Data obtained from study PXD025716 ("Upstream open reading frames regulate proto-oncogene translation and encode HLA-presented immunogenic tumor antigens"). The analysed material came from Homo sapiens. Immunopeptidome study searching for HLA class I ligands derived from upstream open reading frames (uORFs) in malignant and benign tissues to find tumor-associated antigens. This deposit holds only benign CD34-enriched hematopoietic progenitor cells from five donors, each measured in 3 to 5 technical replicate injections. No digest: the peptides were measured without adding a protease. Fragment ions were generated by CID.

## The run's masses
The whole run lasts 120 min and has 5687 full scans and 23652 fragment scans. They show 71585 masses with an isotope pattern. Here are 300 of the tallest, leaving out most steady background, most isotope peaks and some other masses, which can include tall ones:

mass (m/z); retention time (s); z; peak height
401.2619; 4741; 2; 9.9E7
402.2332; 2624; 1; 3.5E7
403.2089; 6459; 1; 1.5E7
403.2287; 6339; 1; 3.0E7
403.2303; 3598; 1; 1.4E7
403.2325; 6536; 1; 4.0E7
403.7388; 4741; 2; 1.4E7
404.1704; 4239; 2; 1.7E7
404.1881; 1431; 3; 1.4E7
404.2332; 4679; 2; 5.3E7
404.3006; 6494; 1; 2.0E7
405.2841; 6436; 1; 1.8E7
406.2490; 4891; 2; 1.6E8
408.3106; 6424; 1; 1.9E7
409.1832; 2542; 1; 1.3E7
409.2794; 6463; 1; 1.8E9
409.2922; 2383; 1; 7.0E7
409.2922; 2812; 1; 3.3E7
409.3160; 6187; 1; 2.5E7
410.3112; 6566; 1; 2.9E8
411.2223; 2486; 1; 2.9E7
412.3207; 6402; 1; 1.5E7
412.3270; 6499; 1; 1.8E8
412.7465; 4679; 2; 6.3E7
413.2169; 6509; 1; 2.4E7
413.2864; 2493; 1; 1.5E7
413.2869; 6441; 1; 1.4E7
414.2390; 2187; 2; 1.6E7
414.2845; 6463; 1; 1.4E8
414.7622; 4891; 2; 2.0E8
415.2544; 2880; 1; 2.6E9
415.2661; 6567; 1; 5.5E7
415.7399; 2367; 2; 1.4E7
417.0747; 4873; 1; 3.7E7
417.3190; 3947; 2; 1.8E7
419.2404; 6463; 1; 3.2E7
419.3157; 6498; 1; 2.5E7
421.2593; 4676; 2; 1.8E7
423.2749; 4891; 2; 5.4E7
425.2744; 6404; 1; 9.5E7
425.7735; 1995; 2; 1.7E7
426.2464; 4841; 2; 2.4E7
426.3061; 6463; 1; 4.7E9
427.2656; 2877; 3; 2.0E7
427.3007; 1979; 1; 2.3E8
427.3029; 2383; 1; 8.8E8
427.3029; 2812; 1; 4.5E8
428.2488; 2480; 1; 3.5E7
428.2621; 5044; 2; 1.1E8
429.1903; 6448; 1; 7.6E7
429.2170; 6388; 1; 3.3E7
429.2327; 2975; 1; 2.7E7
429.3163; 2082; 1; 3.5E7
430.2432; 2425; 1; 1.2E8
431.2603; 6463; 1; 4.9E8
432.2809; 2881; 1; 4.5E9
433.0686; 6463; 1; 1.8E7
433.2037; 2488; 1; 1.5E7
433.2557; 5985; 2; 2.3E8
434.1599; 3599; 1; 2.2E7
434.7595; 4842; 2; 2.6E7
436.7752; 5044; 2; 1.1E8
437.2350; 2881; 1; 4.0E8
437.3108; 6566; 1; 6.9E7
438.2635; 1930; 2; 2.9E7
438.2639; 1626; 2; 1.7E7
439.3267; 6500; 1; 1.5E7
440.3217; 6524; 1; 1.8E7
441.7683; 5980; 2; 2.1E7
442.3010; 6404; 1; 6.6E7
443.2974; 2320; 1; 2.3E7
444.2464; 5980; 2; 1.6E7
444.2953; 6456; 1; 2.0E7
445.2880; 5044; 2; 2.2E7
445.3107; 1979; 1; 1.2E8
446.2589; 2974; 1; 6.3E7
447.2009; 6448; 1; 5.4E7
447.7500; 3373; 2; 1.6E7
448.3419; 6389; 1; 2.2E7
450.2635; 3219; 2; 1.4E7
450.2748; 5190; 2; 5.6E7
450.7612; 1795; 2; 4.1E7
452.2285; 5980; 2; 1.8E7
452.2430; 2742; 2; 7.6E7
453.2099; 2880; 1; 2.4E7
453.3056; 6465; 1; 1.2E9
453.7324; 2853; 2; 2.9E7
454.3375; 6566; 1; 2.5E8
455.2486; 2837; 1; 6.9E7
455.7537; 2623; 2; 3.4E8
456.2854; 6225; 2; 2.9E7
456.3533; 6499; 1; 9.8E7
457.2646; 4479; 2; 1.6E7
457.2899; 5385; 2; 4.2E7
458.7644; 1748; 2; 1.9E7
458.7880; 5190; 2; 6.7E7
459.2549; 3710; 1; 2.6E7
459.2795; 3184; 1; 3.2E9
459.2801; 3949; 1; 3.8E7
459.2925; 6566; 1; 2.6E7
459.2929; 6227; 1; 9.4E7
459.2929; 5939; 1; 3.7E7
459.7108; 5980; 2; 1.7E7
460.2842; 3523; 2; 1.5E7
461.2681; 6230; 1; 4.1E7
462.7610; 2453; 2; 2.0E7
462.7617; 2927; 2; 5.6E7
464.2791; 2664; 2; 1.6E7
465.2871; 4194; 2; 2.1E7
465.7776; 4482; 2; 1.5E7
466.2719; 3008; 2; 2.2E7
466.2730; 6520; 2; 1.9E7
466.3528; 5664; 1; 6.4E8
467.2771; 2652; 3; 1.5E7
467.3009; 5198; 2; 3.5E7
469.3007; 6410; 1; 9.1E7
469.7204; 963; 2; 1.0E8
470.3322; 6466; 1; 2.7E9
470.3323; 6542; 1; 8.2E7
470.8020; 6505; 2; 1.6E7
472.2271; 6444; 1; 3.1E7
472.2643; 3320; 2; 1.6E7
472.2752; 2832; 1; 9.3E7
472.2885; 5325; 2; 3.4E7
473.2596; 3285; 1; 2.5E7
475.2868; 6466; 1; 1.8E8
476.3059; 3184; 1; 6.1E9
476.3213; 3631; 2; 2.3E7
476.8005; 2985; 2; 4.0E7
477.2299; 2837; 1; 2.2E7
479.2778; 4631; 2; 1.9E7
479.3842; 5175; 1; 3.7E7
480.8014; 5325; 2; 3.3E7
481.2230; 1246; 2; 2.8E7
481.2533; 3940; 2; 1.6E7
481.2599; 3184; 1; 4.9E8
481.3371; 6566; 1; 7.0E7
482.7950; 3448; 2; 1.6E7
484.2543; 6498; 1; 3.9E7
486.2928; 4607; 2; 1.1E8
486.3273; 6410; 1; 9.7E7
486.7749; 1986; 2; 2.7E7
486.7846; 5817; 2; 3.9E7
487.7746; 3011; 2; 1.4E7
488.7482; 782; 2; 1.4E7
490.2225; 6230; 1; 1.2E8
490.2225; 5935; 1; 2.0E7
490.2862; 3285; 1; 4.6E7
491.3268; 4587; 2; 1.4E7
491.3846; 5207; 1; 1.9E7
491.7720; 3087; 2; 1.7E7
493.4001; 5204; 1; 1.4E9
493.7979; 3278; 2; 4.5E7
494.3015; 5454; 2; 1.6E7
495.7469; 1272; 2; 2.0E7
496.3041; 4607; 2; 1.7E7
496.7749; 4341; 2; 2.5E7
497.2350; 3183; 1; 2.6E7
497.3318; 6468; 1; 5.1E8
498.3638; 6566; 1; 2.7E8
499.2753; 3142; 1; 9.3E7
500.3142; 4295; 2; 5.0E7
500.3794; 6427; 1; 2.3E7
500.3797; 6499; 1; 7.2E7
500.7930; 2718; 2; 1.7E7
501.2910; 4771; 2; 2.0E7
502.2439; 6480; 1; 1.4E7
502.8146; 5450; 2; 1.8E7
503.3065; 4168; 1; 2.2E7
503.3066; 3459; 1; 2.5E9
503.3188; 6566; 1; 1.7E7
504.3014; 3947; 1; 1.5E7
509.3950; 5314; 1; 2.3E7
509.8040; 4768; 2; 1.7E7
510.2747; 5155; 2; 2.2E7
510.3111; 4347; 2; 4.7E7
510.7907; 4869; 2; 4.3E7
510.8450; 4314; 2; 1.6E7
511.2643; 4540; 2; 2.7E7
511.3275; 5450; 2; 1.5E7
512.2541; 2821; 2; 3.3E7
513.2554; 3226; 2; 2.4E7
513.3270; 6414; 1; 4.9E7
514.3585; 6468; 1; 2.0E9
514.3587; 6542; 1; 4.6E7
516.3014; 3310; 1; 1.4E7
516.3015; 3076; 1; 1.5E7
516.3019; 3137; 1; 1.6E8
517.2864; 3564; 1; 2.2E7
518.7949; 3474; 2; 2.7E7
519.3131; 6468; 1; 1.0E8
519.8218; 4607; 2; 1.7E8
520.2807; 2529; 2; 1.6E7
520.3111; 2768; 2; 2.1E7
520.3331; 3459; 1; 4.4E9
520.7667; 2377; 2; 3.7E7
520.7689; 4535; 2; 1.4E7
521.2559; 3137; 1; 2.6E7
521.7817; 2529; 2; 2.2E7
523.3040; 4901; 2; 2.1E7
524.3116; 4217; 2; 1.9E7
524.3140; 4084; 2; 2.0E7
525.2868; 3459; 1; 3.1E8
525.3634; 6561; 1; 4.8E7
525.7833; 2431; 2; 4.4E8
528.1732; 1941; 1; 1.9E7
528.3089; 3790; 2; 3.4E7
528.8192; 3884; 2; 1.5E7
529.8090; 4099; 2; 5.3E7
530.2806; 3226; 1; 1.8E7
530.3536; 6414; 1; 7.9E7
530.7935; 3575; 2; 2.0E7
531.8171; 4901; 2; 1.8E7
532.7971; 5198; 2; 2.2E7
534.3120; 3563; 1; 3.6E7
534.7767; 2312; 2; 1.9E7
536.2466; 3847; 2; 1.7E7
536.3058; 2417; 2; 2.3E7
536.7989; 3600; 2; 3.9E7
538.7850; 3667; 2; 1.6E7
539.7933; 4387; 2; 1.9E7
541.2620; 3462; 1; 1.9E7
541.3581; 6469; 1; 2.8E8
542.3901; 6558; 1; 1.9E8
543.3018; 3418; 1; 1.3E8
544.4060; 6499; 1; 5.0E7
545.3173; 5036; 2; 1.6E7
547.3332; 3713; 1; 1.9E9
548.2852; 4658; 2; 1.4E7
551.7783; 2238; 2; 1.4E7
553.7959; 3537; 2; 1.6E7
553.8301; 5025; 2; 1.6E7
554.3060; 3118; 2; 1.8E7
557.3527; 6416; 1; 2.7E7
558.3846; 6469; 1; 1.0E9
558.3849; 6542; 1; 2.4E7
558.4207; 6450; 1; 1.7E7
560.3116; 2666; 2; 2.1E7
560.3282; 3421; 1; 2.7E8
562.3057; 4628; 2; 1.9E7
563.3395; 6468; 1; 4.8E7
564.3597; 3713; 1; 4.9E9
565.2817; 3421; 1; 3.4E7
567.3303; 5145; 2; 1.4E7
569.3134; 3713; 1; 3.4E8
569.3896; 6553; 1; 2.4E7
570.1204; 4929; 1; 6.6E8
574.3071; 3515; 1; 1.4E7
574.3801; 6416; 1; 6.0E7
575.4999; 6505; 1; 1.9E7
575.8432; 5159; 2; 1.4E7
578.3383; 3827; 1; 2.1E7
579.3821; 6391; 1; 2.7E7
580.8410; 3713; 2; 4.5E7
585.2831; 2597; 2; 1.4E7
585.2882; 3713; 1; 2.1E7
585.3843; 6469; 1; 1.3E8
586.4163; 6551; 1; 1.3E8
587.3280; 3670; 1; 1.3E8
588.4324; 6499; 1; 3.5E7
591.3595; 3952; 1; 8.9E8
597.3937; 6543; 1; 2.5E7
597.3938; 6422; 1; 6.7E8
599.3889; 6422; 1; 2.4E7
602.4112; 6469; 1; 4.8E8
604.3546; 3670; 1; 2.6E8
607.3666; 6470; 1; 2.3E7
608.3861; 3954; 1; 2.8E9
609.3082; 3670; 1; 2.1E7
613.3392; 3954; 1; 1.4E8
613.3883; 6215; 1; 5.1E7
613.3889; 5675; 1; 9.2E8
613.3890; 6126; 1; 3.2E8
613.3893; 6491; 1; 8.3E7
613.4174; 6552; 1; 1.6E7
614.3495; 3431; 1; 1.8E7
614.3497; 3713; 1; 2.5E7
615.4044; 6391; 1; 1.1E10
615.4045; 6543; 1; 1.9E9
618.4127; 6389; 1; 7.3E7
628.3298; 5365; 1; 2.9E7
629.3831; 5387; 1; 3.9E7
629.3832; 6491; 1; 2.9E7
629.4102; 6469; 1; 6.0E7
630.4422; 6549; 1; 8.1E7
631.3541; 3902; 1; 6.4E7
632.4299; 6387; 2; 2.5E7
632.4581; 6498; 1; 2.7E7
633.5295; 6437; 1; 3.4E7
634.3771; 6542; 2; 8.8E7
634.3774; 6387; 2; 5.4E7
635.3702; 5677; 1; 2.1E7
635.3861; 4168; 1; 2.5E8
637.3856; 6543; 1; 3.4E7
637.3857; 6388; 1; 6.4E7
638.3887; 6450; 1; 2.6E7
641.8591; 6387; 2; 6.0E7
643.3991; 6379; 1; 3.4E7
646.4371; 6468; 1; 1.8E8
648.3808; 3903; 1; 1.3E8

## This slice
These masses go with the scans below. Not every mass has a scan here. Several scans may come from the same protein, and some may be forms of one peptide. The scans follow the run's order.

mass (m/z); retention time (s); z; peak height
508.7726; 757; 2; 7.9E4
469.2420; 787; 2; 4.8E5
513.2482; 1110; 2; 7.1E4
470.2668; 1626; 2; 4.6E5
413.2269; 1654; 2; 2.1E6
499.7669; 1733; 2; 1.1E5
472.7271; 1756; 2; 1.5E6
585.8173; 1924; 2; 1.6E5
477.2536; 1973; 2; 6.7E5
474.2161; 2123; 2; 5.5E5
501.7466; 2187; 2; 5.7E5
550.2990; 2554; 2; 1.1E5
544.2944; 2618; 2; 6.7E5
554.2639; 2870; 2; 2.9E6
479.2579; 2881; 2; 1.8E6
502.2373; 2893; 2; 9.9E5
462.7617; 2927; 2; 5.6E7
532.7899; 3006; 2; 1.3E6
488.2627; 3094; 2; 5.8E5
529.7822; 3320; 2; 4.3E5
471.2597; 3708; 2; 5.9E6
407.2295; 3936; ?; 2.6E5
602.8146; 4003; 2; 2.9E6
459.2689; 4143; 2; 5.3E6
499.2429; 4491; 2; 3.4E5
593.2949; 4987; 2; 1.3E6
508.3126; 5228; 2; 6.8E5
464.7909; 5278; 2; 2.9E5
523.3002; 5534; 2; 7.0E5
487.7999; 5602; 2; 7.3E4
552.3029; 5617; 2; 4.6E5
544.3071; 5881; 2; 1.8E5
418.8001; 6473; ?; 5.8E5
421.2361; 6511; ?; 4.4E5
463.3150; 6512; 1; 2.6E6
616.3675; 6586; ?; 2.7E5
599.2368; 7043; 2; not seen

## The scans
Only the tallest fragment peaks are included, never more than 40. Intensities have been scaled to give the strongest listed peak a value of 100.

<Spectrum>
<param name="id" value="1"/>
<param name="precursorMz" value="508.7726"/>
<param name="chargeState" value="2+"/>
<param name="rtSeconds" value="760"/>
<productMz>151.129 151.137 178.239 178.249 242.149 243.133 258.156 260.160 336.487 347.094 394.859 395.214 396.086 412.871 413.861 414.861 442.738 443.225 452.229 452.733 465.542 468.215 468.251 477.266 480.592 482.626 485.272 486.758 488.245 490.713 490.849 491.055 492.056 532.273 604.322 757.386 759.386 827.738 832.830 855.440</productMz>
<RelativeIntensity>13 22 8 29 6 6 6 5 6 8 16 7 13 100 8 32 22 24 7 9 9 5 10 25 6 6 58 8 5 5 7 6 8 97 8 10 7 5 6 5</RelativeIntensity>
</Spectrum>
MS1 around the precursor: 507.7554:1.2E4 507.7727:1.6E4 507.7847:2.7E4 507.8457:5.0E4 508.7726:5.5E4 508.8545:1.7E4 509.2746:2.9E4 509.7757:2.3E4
Identified fragments: 260.160 [y2+ +QL]; 485.272 [y4+ +PQ]; 759.386 [y6+ +HH]; 258.156 [b2+ +TR]; 395.214 [b3+ +H]; 532.273 [b4+ +H]; 757.386 [b6+ +PQ]; 443.225 [b7++ +Q]; 242.149 [y2-H2O+]; 243.133 [y2-NH3+]
Assignment: TRHHPQQL (98%)

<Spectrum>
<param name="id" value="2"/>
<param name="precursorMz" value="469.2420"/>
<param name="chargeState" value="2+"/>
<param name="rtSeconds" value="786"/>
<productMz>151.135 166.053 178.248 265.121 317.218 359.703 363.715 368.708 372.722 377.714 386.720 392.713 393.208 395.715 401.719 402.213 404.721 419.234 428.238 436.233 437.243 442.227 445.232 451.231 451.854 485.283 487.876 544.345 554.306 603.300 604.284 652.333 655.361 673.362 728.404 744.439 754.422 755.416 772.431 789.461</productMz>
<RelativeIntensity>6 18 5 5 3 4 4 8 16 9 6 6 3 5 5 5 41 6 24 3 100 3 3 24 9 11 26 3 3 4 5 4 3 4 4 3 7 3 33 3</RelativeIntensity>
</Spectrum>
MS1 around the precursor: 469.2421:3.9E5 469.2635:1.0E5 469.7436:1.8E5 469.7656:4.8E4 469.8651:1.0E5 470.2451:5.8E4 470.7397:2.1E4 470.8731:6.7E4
Identified fragments: 166.053 [y1+ +M[Oxidation]]; 265.121 [y2+ +V]; 652.333 [y6+]; 404.721 [y7++ +R]; 485.283 [b4+]; 673.362 [b6+ +ST]; 772.431 [b7+ +V]; 386.720 [b7++]; 372.722 [y7-CH4SO++]; 395.715 [y7-H2O++]; 554.306 [b5-H2O+]; 754.422 [b7-H2O+]; 377.714 [b7-H2O++]; 744.439 [a7+]; 437.243 [prec-CH4SO++]
Assignment: ERAKSTVM[Oxidation] (99%)

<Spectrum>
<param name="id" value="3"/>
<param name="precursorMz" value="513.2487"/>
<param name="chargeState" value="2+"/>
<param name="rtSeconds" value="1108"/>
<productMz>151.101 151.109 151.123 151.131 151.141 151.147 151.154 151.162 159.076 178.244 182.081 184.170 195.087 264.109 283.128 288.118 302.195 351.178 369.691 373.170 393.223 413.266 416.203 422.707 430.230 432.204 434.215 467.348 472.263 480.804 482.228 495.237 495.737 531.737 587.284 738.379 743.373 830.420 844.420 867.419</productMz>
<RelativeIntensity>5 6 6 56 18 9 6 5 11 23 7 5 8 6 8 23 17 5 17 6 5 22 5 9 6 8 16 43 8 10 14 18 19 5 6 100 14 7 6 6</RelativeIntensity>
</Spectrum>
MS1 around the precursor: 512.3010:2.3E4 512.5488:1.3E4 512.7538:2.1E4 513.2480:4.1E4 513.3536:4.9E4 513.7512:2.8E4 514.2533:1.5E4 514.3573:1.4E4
Identified fragments: 182.081 [y1+ +Y]; 283.128 [y2+ +T]; 738.379 [y6+]; 369.691 [y6++]; 867.419 [y7+ +E]; 434.215 [y7++]; 159.076 [b2+ +SA]; 288.118 [b3+ +E]; 743.373 [b7+]; 844.420 [b8+ +T]; 422.707 [b8++]
Assignment: SAEPTTRTY (99%)

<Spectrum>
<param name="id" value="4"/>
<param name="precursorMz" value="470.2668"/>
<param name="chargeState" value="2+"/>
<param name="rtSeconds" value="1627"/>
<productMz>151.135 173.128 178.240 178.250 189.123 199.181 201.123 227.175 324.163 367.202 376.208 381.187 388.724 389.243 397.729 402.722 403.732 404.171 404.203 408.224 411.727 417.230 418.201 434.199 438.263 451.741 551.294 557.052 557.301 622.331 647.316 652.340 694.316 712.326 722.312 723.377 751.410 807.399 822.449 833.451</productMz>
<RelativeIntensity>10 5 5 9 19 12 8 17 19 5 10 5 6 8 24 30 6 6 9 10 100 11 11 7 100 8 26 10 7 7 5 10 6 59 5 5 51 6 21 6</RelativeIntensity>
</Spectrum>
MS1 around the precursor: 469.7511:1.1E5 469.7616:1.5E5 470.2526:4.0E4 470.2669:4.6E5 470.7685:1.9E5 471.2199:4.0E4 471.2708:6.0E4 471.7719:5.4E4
Identified fragments: 189.123 [y2+ +AV]; 389.243 [y4+ +TV]; 381.187 [b3+ +KHD]; 551.294 [b5+ +GI]; 652.340 [b6+ +T]; 751.410 [b7+ +V]; 376.208 [b7++]; 822.449 [b8+ +A]; 411.727 [b8++]; 367.202 [b7-H2O++]; 402.722 [b8-H2O++]; 173.128 [internal-TV-CO]; 201.123 [internal-TV]
Assignment: KHDGITVAV (99%)

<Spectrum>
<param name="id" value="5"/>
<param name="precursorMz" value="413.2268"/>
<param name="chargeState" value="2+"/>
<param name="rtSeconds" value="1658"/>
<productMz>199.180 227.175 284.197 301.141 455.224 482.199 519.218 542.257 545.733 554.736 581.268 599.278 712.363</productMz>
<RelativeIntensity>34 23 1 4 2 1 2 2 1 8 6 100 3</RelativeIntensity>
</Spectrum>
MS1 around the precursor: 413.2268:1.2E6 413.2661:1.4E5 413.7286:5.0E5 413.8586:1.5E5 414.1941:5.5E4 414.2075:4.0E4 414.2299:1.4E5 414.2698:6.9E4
Identified fragments: 455.224 [y4+]; 542.257 [y5+ +S]; 599.278 [y6+ +G]; 712.363 [y7+ +L]; 227.175 [b2+ +LL]; 284.197 [b3+ +G]; 581.268 [y6-H2O+]; 199.180 [a2+]
Assignment: LLGSAHEV (45%); else LIGSEHGL (30%); else LLGSEGIH (20%)

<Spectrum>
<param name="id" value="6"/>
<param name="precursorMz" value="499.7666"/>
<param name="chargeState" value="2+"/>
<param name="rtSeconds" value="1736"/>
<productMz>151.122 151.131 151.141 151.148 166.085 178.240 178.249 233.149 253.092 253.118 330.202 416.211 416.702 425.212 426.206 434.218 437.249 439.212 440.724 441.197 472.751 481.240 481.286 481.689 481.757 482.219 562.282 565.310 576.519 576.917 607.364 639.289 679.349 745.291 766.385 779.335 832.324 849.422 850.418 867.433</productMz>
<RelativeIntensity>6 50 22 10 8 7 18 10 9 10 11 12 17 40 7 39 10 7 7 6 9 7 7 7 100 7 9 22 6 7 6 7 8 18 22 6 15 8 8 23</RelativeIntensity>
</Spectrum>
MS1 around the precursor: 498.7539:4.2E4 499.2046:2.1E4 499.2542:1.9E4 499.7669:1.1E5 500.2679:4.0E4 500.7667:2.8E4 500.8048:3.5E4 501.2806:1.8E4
Identified fragments: 233.149 [y2+ +TL]; 434.218 [y4+ +NS]; 562.282 [y5+ +Q]; 437.249 [b4+]; 565.310 [b5+ +Q]; 679.349 [b6+ +N]; 766.385 [b7+ +S]; 867.433 [b8+ +T]; 416.211 [y4-H2O+]; 849.422 [b8-H2O+]; 850.418 [b8-NH3+]; 425.212 [b8-H2O++]
Assignment: SHVLQNSTL (99%)

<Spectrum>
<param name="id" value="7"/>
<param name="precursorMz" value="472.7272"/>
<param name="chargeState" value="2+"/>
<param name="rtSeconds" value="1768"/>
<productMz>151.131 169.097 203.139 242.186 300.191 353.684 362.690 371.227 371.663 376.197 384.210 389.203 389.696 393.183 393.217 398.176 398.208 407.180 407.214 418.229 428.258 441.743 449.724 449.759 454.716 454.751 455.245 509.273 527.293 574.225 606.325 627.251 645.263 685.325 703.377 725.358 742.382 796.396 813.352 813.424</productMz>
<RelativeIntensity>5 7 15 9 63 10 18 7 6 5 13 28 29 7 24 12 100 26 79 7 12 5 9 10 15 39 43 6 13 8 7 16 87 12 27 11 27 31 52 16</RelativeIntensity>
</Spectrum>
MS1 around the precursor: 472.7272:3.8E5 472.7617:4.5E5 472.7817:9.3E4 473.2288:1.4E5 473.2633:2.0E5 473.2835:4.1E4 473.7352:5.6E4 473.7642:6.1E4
Identified fragments: 203.139 [y2+ +AL]; 300.191 [y3+ +P]; 371.227 [y4+ +A]; 574.225 [b5+]; 645.263 [b6+ +A]; 371.663 [b7++ +P]; 813.352 [b8+ +A]; 407.180 [b8++]; 627.251 [b6-H2O+]; 398.176 [b8-H2O++]
Assignment: YHEGSAPAL (99%)
Probably mixed in: QRELGGTAL, 2+, precursor 472.76. Ions: 418.229 [y5+]; 527.293 [b4+]; 742.382 [b7+]; 813.424 [b8+]

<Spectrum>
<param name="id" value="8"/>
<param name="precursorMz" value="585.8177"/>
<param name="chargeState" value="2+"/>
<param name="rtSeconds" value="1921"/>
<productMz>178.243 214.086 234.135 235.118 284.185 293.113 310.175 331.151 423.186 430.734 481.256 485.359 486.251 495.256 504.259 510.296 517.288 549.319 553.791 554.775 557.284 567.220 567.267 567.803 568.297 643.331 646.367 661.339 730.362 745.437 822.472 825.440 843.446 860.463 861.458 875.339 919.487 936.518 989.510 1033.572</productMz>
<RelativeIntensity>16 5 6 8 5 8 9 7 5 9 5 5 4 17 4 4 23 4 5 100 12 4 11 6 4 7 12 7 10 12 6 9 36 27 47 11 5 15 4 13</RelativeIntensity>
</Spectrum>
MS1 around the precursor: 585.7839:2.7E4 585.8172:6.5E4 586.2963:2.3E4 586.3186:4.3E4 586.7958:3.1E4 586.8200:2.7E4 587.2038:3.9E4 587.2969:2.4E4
Identified fragments: 310.175 [y2+ +KY]; 510.296 [y4+ +SI]; 822.472 [y7+ +NVV]; 936.518 [y8+ +N]; 1033.572 [y9+ +P]; 517.288 [y9++]; 235.118 [b2+ +HP]; 661.339 [b6+]; 861.458 [b8+ +SI]; 919.487 [y8-NH3+]; 331.151 [b3-H2O+]; 643.331 [b6-H2O+]; 730.362 [b7-H2O+]; 843.446 [b8-H2O+]
Assignment: HPNNVVSIKY (99%)

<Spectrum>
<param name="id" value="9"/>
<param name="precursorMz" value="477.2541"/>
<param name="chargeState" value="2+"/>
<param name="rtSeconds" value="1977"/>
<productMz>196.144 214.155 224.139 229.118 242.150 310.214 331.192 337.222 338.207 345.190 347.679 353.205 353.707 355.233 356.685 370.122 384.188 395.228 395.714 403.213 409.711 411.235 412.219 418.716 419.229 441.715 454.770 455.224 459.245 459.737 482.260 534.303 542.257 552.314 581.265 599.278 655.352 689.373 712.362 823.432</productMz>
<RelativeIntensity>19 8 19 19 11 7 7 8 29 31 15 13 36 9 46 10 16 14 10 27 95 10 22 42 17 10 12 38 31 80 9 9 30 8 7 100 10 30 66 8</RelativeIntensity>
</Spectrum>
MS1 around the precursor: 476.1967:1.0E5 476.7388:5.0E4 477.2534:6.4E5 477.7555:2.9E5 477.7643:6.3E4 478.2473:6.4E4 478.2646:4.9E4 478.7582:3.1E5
Identified fragments: 384.188 [y3+ +HEV]; 455.224 [y4+ +A]; 542.257 [y5+ +S]; 599.278 [y6+ +G]; 712.362 [y7+ +L]; 356.685 [y7++]; 242.150 [b2+ +QL]; 355.233 [b3+ +L]; 418.716 [b8++]; 229.118 [y2-H2O+]; 581.265 [y6-H2O+]; 347.679 [y7-H2O++]; 224.139 [b2-H2O+]; 337.222 [b3-H2O+]; 338.207 [b3-NH3+]; 395.228 [b4-NH3+]; 482.260 [b5-NH3+]; 552.314 [b6-H2O+]; 689.373 [b7-H2O+]; 345.190 [b7-H2O++]; 409.711 [b8-H2O++]; 214.155 [a2+]
Assignment: QLLGSAHEV (99%)

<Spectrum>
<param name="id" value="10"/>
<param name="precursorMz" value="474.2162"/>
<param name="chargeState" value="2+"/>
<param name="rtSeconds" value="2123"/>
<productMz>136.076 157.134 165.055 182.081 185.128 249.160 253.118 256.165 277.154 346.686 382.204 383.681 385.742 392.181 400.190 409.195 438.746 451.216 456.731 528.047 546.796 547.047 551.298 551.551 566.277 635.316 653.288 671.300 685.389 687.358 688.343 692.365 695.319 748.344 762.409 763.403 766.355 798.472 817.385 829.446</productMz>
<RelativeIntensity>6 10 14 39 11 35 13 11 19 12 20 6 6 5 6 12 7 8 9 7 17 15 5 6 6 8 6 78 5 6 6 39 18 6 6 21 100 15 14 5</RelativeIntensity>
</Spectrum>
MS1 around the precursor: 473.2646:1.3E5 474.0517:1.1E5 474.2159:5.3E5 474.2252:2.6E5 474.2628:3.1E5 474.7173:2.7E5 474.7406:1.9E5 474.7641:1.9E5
Identified fragments: 182.081 [y1+ +Y]; 253.118 [y2+ +A]; 566.277 [b5+]; 695.319 [b6+ +E]; 766.355 [b7+ +A]; 383.681 [b7++]; 748.344 [b7-H2O+]; 635.316 [internal-PHVTEA]; 136.076 [immonium Y]
Assignment: MPHVTEAY (90%)

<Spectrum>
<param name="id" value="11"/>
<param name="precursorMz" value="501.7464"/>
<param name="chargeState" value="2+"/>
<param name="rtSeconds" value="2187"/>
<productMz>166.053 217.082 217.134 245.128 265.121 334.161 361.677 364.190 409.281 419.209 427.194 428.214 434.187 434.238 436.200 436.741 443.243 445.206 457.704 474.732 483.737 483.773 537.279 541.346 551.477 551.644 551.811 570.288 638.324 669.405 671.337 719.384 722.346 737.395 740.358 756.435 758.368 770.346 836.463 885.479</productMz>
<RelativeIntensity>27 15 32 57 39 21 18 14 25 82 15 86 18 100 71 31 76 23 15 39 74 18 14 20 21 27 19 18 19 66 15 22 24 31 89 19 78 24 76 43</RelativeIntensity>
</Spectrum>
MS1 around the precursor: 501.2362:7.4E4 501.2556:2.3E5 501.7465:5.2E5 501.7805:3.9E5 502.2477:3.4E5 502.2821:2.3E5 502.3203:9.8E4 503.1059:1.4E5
Identified fragments: 570.288 [y5+]; 671.337 [y6+ +T]; 758.368 [y7+ +S]; 428.214 [y8++ +P]; 245.128 [b2+ +FP]; 770.346 [b7+]; 436.200 [b8++ +T]; 740.358 [y7-H2O+]; 419.209 [y8-H2O++]; 427.194 [b8-H2O++]; 217.134 [a2+]
Assignment: FPSTAEHTL (99%)

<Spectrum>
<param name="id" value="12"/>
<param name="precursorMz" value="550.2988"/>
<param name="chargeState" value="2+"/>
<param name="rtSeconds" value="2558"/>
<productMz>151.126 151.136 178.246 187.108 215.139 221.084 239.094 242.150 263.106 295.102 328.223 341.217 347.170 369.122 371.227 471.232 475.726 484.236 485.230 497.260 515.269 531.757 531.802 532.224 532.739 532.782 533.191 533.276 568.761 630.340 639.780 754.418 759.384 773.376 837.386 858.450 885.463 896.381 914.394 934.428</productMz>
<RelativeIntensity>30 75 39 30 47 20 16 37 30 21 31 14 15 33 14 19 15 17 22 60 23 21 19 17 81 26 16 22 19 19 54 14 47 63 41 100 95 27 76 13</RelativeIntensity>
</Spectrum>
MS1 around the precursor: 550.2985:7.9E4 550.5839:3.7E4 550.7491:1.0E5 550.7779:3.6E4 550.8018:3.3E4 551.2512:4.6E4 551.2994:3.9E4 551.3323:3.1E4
Identified fragments: 215.139 [y2+ +PV]; 630.340 [y5+ +QRM]; 759.384 [y6+ +E]; 858.450 [y7+ +V]; 242.150 [b2+ +LQ]; 341.217 [b3+ +V]; 754.418 [b6+ +EQR]; 885.463 [b7+ +M]
Assignment: LQVEQRMPV (99%)

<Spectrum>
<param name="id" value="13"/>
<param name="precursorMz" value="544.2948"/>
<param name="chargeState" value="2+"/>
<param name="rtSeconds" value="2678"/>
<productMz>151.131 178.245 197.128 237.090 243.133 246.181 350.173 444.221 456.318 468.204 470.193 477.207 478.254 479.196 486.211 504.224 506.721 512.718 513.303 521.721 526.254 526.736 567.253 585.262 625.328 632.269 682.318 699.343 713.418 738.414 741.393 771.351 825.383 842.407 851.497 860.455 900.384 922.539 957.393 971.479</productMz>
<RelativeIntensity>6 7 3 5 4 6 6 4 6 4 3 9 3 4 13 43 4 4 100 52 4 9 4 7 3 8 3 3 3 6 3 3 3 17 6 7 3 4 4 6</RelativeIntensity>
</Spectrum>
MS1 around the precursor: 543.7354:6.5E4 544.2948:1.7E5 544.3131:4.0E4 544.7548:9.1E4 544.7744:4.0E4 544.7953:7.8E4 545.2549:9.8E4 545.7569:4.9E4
Identified fragments: 237.090 [y2+ +AM[Oxidation]]; 350.173 [y3+ +L]; 625.328 [b5+]; 738.414 [b6+ +I]; 851.497 [b7+ +L]; 922.539 [b8+ +A]
Assignment: PREIEILAM[Oxidation] (85%); else something unlisted (15%)

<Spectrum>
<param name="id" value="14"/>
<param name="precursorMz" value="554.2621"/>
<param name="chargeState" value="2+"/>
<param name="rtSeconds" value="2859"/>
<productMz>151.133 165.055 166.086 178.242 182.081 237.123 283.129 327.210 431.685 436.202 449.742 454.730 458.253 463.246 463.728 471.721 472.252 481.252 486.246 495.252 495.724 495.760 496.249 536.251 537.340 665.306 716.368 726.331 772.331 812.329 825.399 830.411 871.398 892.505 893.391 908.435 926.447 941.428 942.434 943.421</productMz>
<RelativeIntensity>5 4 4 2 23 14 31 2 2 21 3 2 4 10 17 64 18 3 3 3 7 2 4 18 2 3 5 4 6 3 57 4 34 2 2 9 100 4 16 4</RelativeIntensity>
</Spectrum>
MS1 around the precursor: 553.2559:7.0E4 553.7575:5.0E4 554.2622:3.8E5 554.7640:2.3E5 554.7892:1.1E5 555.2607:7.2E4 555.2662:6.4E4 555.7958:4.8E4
Identified fragments: 182.081 [y1+ +Y]; 283.129 [y2+ +T]; 812.329 [y7+]; 726.331 [b7+]; 825.399 [b8+ +V]; 926.447 [b9+ +T]; 893.391 [y8-H2O+]; 908.435 [b9-H2O+]
Assignment: VPVEGDEVTY (90%)

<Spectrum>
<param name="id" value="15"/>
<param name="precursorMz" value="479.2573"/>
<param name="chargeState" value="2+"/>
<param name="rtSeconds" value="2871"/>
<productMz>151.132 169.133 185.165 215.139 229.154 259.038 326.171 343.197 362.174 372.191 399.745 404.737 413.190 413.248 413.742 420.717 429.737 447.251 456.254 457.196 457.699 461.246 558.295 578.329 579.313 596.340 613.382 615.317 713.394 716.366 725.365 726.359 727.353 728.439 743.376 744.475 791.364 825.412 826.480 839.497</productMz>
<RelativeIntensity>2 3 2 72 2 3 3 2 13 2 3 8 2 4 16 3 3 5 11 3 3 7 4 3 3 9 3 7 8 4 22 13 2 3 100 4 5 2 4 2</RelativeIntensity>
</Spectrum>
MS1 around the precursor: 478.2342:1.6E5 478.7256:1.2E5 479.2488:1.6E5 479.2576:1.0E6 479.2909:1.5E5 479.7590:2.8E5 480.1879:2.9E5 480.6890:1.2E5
Identified fragments: 215.139 [y2+ +PV]; 362.174 [y3+ +M[Oxidation]]; 461.246 [y4+ +V]; 558.295 [y5+ +P]; 615.317 [y6+ +G]; 716.366 [y7+ +T]; 343.197 [b3+ +QLT]; 596.340 [b6+ +GPV]; 743.376 [b7+ +M[Oxidation]]; 326.171 [b3-NH3+]; 578.329 [b6-H2O+]; 579.313 [b6-NH3+]; 725.365 [b7-H2O+]
Assignment: QLTGPVM[Oxidation]PV (99%)

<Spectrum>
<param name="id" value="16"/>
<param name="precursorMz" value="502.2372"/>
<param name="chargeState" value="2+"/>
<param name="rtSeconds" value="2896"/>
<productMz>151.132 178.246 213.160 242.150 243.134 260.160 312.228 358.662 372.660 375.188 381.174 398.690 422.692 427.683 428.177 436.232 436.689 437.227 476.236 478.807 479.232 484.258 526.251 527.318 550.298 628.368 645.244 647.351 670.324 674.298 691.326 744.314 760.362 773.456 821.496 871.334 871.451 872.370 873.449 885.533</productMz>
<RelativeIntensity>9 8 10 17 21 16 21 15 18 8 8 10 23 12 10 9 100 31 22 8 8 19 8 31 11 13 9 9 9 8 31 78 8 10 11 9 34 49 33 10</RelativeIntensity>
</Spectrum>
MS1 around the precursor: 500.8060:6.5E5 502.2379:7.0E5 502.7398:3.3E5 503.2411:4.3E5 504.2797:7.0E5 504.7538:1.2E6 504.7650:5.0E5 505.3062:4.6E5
Identified fragments: 260.160 [y2+ +QL]; 645.244 [b6+]; 744.314 [b7+ +V]; 372.660 [b7++]; 872.370 [b8+ +Q]; 436.689 [b8++]; 242.150 [y2-H2O+]; 243.134 [y2-NH3+]; 427.683 [b8-H2O++]; 428.177 [b8-NH3++]
Assignment: FHDMGGVQL (90%)

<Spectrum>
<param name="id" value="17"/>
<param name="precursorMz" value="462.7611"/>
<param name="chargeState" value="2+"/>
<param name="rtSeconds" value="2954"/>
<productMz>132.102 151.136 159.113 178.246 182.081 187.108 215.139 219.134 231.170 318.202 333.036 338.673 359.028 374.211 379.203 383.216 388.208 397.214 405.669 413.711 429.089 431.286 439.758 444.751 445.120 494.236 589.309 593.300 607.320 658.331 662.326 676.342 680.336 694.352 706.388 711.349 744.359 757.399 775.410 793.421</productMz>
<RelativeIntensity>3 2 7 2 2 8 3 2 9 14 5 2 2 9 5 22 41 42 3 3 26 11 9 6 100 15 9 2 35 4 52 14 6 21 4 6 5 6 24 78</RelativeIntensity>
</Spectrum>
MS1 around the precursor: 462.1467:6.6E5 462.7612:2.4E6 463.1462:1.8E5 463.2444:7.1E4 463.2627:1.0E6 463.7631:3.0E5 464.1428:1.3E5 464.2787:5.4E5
Identified fragments: 132.102 [y1+ +L]; 231.170 [y2+ +V]; 318.202 [y3+ +S]; 431.286 [y4+ +I]; 494.236 [b5+]; 607.320 [b6+ +I]; 694.352 [b7+ +S]; 793.421 [b8+ +V]; 397.214 [b8++]; 589.309 [b6-H2O+]; 676.342 [b7-H2O+]; 338.673 [b7-H2O++]; 775.410 [b8-H2O+]; 388.208 [b8-H2O++]; 159.113 [internal-SV-CO]; 187.108 [internal-SV]
Assignment: EHAGVISVL (98%)

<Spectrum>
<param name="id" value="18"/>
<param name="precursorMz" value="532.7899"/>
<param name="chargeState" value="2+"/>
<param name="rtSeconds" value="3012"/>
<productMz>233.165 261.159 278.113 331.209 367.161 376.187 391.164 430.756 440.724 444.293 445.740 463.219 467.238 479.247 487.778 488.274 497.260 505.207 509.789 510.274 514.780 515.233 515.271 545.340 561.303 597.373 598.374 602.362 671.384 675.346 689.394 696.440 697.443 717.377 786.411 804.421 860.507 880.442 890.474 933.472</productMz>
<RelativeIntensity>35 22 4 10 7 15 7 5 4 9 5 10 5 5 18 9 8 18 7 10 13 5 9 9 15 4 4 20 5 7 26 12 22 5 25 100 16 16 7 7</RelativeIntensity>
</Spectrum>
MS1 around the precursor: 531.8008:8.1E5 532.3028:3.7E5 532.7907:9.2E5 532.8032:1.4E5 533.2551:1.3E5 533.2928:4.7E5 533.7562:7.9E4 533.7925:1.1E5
Identified fragments: 331.209 [y3+ +RGV]; 444.293 [y4+ +I]; 545.340 [y5+ +T]; 602.362 [y6+ +G]; 689.394 [y7+ +S]; 804.421 [y8+ +D]; 261.159 [b2+ +FL]; 376.187 [b3+ +D]; 463.219 [b4+ +S]; 890.474 [b8+]; 445.740 [b8++]; 671.384 [y7-H2O+]; 786.411 [y8-H2O+]; 233.165 [a2+]
Assignment: FLDSGTIRGV (99%)
Probably mixed in: YLGNINPQM[Oxidation], 2+, precursor 533.25. Ions: 391.164 [y3+]; 505.207 [y4+]; 561.303 [b5+]; 675.346 [b6+]

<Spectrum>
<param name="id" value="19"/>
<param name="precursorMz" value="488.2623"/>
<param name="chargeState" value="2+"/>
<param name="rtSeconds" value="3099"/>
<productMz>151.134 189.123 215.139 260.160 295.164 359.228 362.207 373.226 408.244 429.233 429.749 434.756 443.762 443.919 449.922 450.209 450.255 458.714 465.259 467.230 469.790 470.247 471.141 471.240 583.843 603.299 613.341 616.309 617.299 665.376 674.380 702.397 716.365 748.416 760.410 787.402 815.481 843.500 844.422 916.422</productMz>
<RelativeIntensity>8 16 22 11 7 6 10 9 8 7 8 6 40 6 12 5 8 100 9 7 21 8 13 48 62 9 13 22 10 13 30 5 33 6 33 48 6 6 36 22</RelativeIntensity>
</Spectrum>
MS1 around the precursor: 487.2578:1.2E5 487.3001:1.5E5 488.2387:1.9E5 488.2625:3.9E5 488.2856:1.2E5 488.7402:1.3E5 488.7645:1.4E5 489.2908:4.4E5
Identified fragments: 189.123 [y2+ +GI]; 260.160 [y3+ +A]; 359.228 [y4+ +V]; 603.299 [y6+ +DE]; 373.226 [b3+ +KLM]; 617.299 [b5+ +DE]; 716.365 [b6+ +V]; 787.402 [b7+ +A]; 844.422 [b8+ +G]; 470.247 [b4-H2O+]
Assignment: KLMDEVAGI (99%)

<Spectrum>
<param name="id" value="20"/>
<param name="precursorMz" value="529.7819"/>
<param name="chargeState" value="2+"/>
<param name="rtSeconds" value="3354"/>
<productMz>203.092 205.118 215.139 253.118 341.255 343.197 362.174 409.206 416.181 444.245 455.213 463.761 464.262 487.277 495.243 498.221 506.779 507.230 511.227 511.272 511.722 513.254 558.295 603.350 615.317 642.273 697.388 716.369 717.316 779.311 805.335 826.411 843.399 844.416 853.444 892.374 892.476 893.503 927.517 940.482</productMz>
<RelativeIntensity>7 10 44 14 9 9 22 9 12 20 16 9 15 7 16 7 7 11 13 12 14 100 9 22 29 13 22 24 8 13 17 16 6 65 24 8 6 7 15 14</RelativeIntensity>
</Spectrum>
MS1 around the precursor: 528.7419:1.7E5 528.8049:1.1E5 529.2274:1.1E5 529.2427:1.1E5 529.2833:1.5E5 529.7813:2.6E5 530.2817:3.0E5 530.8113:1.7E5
Compared with scan 15, the neutral mass is about 101.05 Da heavier. Recurring here: that scan's y2+, y3+, y5+, y6+ and y7+. Moved by the same mass: scan 15's b3+ to 444.245 (b4+ here), b6+ to 697.388 (b7+ here), b7+ to 844.416 (b8+ here).
Identified fragments: 215.139 [y2+ +PV]; 362.174 [y3+ +M[Oxidation]]; 558.295 [y5+ +PV]; 615.317 [y6+ +G]; 716.369 [y7+ +T]; 343.197 [b3+ +TQL]; 444.245 [b4+ +T]; 697.388 [b7+ +GPV]; 844.416 [b8+ +M[Oxidation]]; 893.503 [y9-CH4SO+]; 940.482 [y9-NH3+]; 826.411 [b8-H2O+]
Assignment: TQLTGPVM[Oxidation]PV (99%)

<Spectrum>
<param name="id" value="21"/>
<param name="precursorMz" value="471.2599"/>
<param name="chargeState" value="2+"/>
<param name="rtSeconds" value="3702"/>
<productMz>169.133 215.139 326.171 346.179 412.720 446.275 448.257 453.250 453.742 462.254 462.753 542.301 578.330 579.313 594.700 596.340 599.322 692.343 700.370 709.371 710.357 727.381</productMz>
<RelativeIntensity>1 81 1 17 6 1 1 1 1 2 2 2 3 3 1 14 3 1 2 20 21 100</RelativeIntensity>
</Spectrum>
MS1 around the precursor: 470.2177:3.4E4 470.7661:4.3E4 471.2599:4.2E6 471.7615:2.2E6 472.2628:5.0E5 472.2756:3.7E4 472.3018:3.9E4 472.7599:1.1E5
Relative to scan 15, the neutral mass is about 15.99 Da lighter. The peaks in common include that scan's b6+ and y2+. Shifted by that mass: that scan's b7+ to 727.381, y3+ to 346.179, y5+ to 542.301, y6+ to 599.322, y7+ to 700.370.
Identified fragments: 215.139 [y2+ +PV]; 346.179 [y3+ +M]; 542.301 [y5+ +PV]; 599.322 [y6+ +G]; 700.370 [y7+ +T]; 596.340 [b6+]; 727.381 [b7+ +M]; 326.171 [b3-NH3+]; 578.330 [b6-H2O+]; 579.313 [b6-NH3+]; 709.371 [b7-H2O+]; 710.357 [b7-NH3+]; 462.254 [prec-H2O++]
Assignment: QLTGPVMPV (99%)

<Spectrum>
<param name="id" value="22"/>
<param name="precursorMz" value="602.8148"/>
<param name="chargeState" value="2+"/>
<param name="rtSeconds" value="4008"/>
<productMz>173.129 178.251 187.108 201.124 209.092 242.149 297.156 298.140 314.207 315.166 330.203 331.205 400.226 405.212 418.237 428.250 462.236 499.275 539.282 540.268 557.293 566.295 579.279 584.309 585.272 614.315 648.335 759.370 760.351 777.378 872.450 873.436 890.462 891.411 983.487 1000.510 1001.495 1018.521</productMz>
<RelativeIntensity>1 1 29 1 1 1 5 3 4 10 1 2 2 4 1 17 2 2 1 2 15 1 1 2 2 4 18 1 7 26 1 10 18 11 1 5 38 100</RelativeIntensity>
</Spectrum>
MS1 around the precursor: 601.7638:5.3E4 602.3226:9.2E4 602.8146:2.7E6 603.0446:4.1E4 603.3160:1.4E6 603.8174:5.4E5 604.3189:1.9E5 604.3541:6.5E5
Identified fragments: 187.108 [y2+ +PA]; 315.166 [y3+ +Q]; 648.335 [y6+ +GYL]; 201.124 [b2+ +SL]; 314.207 [b3+ +L]; 428.250 [b4+ +N]; 557.293 [b5+ +E]; 614.315 [b6+ +G]; 777.378 [b7+ +Y]; 890.462 [b8+ +L]; 1018.521 [b9+ +Q]; 297.156 [y3-H2O+]; 298.140 [y3-NH3+]; 539.282 [b5-H2O+]; 540.268 [b5-NH3+]; 759.370 [b7-H2O+]; 760.351 [b7-NH3+]; 872.450 [b8-H2O+]; 873.436 [b8-NH3+]; 1000.510 [b9-H2O+]; 1001.495 [b9-NH3+]; 173.129 [a2+]; 242.149 [internal-LQ]; 405.212 [internal-YLQ]; 462.236 [internal-GYLQ]
Assignment: SLLNEGYLQPA (99%)

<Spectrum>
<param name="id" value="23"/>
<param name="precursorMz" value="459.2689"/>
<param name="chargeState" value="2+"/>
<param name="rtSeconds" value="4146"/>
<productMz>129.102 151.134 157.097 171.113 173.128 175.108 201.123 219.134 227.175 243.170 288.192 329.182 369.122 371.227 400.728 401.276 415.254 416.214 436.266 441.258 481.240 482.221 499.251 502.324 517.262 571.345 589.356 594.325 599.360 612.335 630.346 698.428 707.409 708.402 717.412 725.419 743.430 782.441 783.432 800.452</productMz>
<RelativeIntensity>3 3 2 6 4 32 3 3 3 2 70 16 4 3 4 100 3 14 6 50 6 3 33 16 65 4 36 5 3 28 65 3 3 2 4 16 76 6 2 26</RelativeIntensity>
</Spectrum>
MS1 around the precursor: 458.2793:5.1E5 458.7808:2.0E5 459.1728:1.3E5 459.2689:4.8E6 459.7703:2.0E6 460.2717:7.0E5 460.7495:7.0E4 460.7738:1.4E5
Identified fragments: 175.108 [y2+ +GV]; 288.192 [y3+ +L]; 401.276 [y4+ +I]; 502.324 [y5+ +T]; 589.356 [y6+ +S]; 717.412 [y7+ +Q]; 201.123 [b2+ +SL]; 329.182 [b3+ +Q]; 416.214 [b4+ +S]; 517.262 [b5+ +T]; 630.346 [b6+ +I]; 743.430 [b7+ +L]; 800.452 [b8+ +G]; 157.097 [y2-H2O+]; 571.345 [y6-H2O+]; 499.251 [b5-H2O+]; 612.335 [b6-H2O+]; 725.419 [b7-H2O+]; 782.441 [b8-H2O+]; 783.432 [b8-NH3+]; 173.128 [a2+]; 171.113 [internal-LG]; 227.175 [internal-IL]; 415.254 [internal-STIL]
Assignment: SLQSTILGV (99%)

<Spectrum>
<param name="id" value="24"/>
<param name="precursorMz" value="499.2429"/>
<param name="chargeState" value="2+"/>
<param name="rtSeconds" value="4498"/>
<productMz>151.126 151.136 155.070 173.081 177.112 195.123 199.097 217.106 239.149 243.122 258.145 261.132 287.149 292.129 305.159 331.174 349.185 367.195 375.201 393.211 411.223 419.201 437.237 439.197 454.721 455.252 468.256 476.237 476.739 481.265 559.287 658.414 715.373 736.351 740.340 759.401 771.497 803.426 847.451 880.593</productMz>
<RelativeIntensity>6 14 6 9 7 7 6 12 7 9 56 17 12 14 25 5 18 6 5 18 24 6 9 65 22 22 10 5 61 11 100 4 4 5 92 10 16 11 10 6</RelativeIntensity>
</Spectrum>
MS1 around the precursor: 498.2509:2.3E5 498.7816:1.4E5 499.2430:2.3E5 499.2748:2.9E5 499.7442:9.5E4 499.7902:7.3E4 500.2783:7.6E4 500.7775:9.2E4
Identified fragments: 258.145 [y3+ +PAA]; 559.287 [y6+ +PGF]; 292.129 [b2+ +YQ]; 439.197 [b3+ +F]; 740.340 [b6+ +PGF]
Assignment: YQFPGFPAA (90%)

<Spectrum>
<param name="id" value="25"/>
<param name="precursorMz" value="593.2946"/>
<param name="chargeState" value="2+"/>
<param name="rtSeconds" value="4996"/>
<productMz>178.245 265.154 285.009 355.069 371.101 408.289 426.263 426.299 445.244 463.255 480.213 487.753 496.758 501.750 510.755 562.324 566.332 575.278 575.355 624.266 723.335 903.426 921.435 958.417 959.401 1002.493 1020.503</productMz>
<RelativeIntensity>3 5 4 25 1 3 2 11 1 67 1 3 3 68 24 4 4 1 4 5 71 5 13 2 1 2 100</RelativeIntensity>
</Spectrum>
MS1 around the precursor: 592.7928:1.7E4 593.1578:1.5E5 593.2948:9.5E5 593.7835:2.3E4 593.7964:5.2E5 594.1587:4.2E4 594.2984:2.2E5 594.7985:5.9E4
Identified fragments: 265.154 [y2+ +VF]; 463.255 [y4+ +PT]; 562.324 [y5+ +V]; 624.266 [b5+]; 723.335 [b6+ +V]; 921.435 [b8+ +PT]; 1020.503 [b9+ +V]; 445.244 [y4-H2O+]; 903.426 [b8-H2O+]; 1002.493 [b9-H2O+]
Assignment: FPSEYVPTVF (90%)

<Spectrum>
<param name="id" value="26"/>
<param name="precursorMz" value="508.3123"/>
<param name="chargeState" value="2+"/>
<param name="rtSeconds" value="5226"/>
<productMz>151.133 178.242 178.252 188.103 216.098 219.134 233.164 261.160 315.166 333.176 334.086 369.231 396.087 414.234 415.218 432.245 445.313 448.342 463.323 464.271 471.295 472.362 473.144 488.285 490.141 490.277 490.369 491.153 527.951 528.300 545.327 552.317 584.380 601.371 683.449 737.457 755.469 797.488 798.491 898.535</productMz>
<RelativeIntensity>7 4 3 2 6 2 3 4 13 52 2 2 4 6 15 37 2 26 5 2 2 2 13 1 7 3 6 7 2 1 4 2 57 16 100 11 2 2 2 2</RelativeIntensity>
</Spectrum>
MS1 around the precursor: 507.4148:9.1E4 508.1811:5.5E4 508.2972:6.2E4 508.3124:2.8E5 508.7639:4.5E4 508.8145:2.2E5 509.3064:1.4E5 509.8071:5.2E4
Identified fragments: 219.134 [y2+ +TV]; 333.176 [y3+ +N]; 432.245 [y4+ +V]; 545.327 [y5+ +I]; 755.469 [y7+ +PL]; 261.160 [b2+ +FL]; 471.295 [b4+ +PL]; 584.380 [b5+ +I]; 683.449 [b6+ +V]; 797.488 [b7+ +N]; 898.535 [b8+ +T]; 315.166 [y3-H2O+]; 414.234 [y4-H2O+]; 415.218 [y4-NH3+]; 528.300 [y5-NH3+]; 737.457 [y7-H2O+]; 233.164 [a2+]; 188.103 [internal-NT-CO]; 216.098 [internal-NT]
Assignment: FLPLIVNTV (99%)

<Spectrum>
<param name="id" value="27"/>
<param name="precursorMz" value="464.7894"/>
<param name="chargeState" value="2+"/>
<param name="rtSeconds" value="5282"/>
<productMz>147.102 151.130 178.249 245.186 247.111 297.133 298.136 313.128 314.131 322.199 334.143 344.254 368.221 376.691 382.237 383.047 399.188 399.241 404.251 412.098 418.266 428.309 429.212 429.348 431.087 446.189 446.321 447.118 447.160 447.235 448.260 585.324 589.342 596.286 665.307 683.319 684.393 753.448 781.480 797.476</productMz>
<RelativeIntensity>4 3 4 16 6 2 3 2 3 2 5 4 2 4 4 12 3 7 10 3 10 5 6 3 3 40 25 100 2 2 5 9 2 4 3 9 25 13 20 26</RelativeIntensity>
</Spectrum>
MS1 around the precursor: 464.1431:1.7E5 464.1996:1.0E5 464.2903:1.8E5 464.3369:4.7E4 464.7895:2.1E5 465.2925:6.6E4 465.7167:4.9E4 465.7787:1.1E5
Identified fragments: 245.186 [y2+ +LL]; 344.254 [y3+ +V]; 585.324 [b6+]; 684.393 [b7+ +V]; 797.476 [b8+ +L]
Assignment: ALADTLVLL (55%); else EKVDLVLL (20%); else EDVKIVIL (15%)

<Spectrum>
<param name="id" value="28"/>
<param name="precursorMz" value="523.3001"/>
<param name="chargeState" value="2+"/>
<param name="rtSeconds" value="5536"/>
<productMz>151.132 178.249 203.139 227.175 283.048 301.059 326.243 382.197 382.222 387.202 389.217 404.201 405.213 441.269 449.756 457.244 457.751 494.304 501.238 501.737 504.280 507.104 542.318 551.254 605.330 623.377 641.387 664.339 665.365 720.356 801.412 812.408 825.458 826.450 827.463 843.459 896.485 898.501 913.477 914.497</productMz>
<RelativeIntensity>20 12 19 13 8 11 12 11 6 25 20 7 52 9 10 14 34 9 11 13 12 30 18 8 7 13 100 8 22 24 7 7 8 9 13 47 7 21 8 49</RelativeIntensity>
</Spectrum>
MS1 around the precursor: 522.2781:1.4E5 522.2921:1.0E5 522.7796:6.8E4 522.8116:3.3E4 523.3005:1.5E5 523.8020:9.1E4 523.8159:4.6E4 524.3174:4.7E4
Identified fragments: 605.330 [y5+]; 720.356 [y6+ +D]; 227.175 [b2+ +LL]; 326.243 [b3+ +V]; 441.269 [b4+ +D]; 914.497 [b8+]; 801.412 [y7-H2O+]; 896.485 [b8-H2O+]
Assignment: LLVDQPFTL (99%)

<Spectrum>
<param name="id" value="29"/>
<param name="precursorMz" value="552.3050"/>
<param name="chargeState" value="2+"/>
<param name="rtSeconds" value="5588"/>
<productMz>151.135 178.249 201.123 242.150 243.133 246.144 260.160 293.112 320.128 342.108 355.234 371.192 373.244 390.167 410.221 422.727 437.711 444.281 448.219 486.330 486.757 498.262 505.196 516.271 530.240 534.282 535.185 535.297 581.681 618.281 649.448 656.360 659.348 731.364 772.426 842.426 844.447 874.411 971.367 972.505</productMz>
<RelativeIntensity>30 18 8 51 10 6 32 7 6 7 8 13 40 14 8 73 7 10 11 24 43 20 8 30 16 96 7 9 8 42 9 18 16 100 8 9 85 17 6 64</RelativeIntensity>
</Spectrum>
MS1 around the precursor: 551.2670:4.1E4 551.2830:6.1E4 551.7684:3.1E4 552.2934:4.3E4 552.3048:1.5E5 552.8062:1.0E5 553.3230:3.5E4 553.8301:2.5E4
Identified fragments: 260.160 [y2+ +QL]; 373.244 [y3+ +L]; 486.330 [y4+ +L]; 505.196 [b4+]; 618.281 [b5+ +I]; 731.364 [b6+ +L]; 844.447 [b7+ +L]; 972.505 [b8+ +Q]; 242.150 [y2-H2O+]; 243.133 [y2-NH3+]; 355.234 [y3-H2O+]
Assignment: M[Oxidation]LDEILLQL (99%)

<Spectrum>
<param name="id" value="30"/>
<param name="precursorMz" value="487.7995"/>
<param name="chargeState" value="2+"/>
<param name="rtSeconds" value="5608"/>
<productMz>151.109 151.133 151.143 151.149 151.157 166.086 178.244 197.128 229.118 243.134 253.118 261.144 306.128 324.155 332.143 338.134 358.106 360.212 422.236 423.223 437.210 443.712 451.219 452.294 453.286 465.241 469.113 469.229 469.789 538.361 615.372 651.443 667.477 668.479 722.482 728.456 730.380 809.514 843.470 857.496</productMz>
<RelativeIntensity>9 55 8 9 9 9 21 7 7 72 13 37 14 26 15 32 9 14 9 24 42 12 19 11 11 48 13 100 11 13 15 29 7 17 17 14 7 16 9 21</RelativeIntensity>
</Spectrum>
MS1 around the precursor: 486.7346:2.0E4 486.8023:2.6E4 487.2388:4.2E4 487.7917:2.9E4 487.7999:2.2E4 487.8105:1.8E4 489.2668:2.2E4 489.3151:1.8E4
Identified fragments: 166.086 [y1+ +F]; 253.118 [y2+ +S]; 324.155 [y3+ +A]; 538.361 [b5+]; 651.443 [b6+ +I]; 722.482 [b7+ +A]; 809.514 [b8+ +S]
Assignment: LPITLIASF (90%)
Probably mixed in: SLISTILEV, 2+, precursor 487.79. Ions: 360.212 [y3+]; 615.372 [b6+]; 728.456 [b7+]; 857.496 [b8+]

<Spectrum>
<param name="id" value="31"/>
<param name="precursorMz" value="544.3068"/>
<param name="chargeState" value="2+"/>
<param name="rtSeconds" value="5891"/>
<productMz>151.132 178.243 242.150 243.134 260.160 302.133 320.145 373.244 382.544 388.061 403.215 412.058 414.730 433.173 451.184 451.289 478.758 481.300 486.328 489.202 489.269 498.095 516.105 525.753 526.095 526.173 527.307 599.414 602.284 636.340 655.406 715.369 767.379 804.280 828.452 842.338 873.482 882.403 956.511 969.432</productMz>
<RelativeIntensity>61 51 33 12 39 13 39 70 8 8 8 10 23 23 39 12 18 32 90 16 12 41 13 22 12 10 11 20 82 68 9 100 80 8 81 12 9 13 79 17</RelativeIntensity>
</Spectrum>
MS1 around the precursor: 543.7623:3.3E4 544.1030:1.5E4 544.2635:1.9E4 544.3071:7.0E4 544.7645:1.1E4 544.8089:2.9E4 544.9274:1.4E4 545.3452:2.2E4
Relative to scan 29, the neutral mass is about 16.00 Da lighter. The peaks in common include that scan's y2+, y3+ and y4+. Moved by the same mass: scan 29's b4+ to 489.202, b5+ to 602.284, b6+ to 715.369, b7+ to 828.452, b8+ to 956.511.
Identified fragments: 260.160 [y2+ +QL]; 373.244 [y3+ +L]; 486.328 [y4+ +L]; 599.414 [y5+ +I]; 489.202 [b4+]; 602.284 [b5+ +I]; 715.369 [b6+ +L]; 828.452 [b7+ +L]; 956.511 [b8+ +Q]; 242.150 [y2-H2O+]; 243.134 [y2-NH3+]
Assignment: MLDEILLQL (99%)
Probably mixed in: ILFDFMDSV, 2+, precursor 543.76. Ions: 320.145 [y3+]; 451.184 [y4+]; 489.269 [b4+]; 636.340 [b5+]; 767.379 [b6+]; 882.403 [b7+]; 969.432 [b8+]

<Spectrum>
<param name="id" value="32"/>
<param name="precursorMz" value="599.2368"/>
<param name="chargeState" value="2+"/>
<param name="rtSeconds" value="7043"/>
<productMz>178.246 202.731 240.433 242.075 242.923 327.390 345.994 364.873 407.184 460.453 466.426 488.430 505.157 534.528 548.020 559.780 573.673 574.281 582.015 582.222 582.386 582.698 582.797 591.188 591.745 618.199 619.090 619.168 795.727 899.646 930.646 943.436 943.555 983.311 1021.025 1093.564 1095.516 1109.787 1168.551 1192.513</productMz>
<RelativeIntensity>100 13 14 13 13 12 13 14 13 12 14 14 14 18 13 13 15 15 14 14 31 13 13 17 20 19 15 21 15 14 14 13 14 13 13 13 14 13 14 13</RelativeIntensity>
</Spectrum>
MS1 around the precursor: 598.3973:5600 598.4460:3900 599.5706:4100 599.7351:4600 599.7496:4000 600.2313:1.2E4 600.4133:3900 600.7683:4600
Identified fragments: no ion series assigned
Assignment: unassigned

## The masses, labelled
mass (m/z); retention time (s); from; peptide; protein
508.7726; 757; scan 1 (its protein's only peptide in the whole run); TRHHPQQL; NCOR2 (rests on one peptide)
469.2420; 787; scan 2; ERAKSTVM[Oxidation]; SMIM24
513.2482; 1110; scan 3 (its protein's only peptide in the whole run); SAEPTTRTY; PRKG2 (rests on one peptide)
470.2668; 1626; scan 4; KHDGITVAV; LAMTOR5
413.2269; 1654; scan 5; LLGSAHEV (only a guess); SPTAN1, if the peptide is right
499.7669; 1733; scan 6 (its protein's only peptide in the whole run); SHVLQNSTL; MMS22L (rests on one peptide)
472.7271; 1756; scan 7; YHEGSAPAL; VPS13C
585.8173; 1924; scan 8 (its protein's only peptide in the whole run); HPNNVVSIKY; KIF21B (rests on one peptide)
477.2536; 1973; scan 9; QLLGSAHEV; SPTAN1
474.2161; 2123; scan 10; MPHVTEAY; UBA7
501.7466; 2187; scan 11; FPSTAEHTL; UBA7
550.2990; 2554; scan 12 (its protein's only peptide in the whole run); LQVEQRMPV; MLKL (rests on one peptide)
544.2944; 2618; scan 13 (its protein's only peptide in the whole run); PREIEILAM[Oxidation]; TSSK1B (rests on one peptide)
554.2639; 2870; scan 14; VPVEGDEVTY; CARHSP1 (or a close relative)
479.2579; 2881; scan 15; QLTGPVM[Oxidation]PV; RPL13
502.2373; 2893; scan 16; FHDMGGVQL; BIRC6
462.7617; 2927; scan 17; EHAGVISVL; LAMTOR5
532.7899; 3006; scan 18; FLDSGTIRGV; FGR
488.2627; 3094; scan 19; KLMDEVAGI; ACOT7
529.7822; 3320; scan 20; TQLTGPVM[Oxidation]PV; RPL13
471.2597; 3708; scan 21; QLTGPVMPV; RPL13
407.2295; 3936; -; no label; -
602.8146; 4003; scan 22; SLLNEGYLQPA; PLEK
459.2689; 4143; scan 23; SLQSTILGV; LONP2
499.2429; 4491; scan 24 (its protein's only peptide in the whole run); YQFPGFPAA; MSI2 (rests on one peptide)
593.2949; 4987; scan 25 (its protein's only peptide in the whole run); FPSEYVPTVF; CDC42 (rests on one peptide)
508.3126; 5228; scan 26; FLPLIVNTV; VPS13C
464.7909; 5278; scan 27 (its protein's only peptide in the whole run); ALADTLVLL (uncertain); OPRL1, if the peptide is right (rests on one peptide)
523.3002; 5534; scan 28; LLVDQPFTL; BIRC6
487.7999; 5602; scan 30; LPITLIASF; LARP1
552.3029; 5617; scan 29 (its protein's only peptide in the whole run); M[Oxidation]LDEILLQL; POLD2 (rests on one peptide)
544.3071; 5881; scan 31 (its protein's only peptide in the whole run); MLDEILLQL; POLD2 (rests on one peptide)
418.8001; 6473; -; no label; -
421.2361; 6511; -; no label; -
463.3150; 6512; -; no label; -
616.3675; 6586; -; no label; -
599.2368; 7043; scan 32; no label; -

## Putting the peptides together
- Scans 4 and 17: 2 peptides of Ragulator complex protein LAMTOR5 (LAMTOR5, O43504). These scans cover residues 40-48 and 78-86 of its 91 residues.
- Scans 7 and 26: 2 peptides of Intermembrane lipid transfer protein VPS13C (VPS13C, Q709C8). These scans cover residues 2634-2642 and 2970-2978 of its 3753 residues.
- Scans 10 and 11: 2 peptides of Ubiquitin-like modifier-activating enzyme 7 (UBA7, P41226). These scans cover residues 575-582 and 604-612 of its 1012 residues.
- Scans 15, 20 and 21: 2 peptides of Large ribosomal subunit protein eL13 (RPL13, P26373). These scans cover residues 148-157 of its 211 residues.
- Scans 16 and 28: 2 peptides of Dual E2 ubiquitin-conjugating enzyme/E3 ubiquitin-protein ligase BIRC6 (BIRC6, Q9NR09). These scans cover residues 1011-1019 and 3098-3106 of its 4857 residues.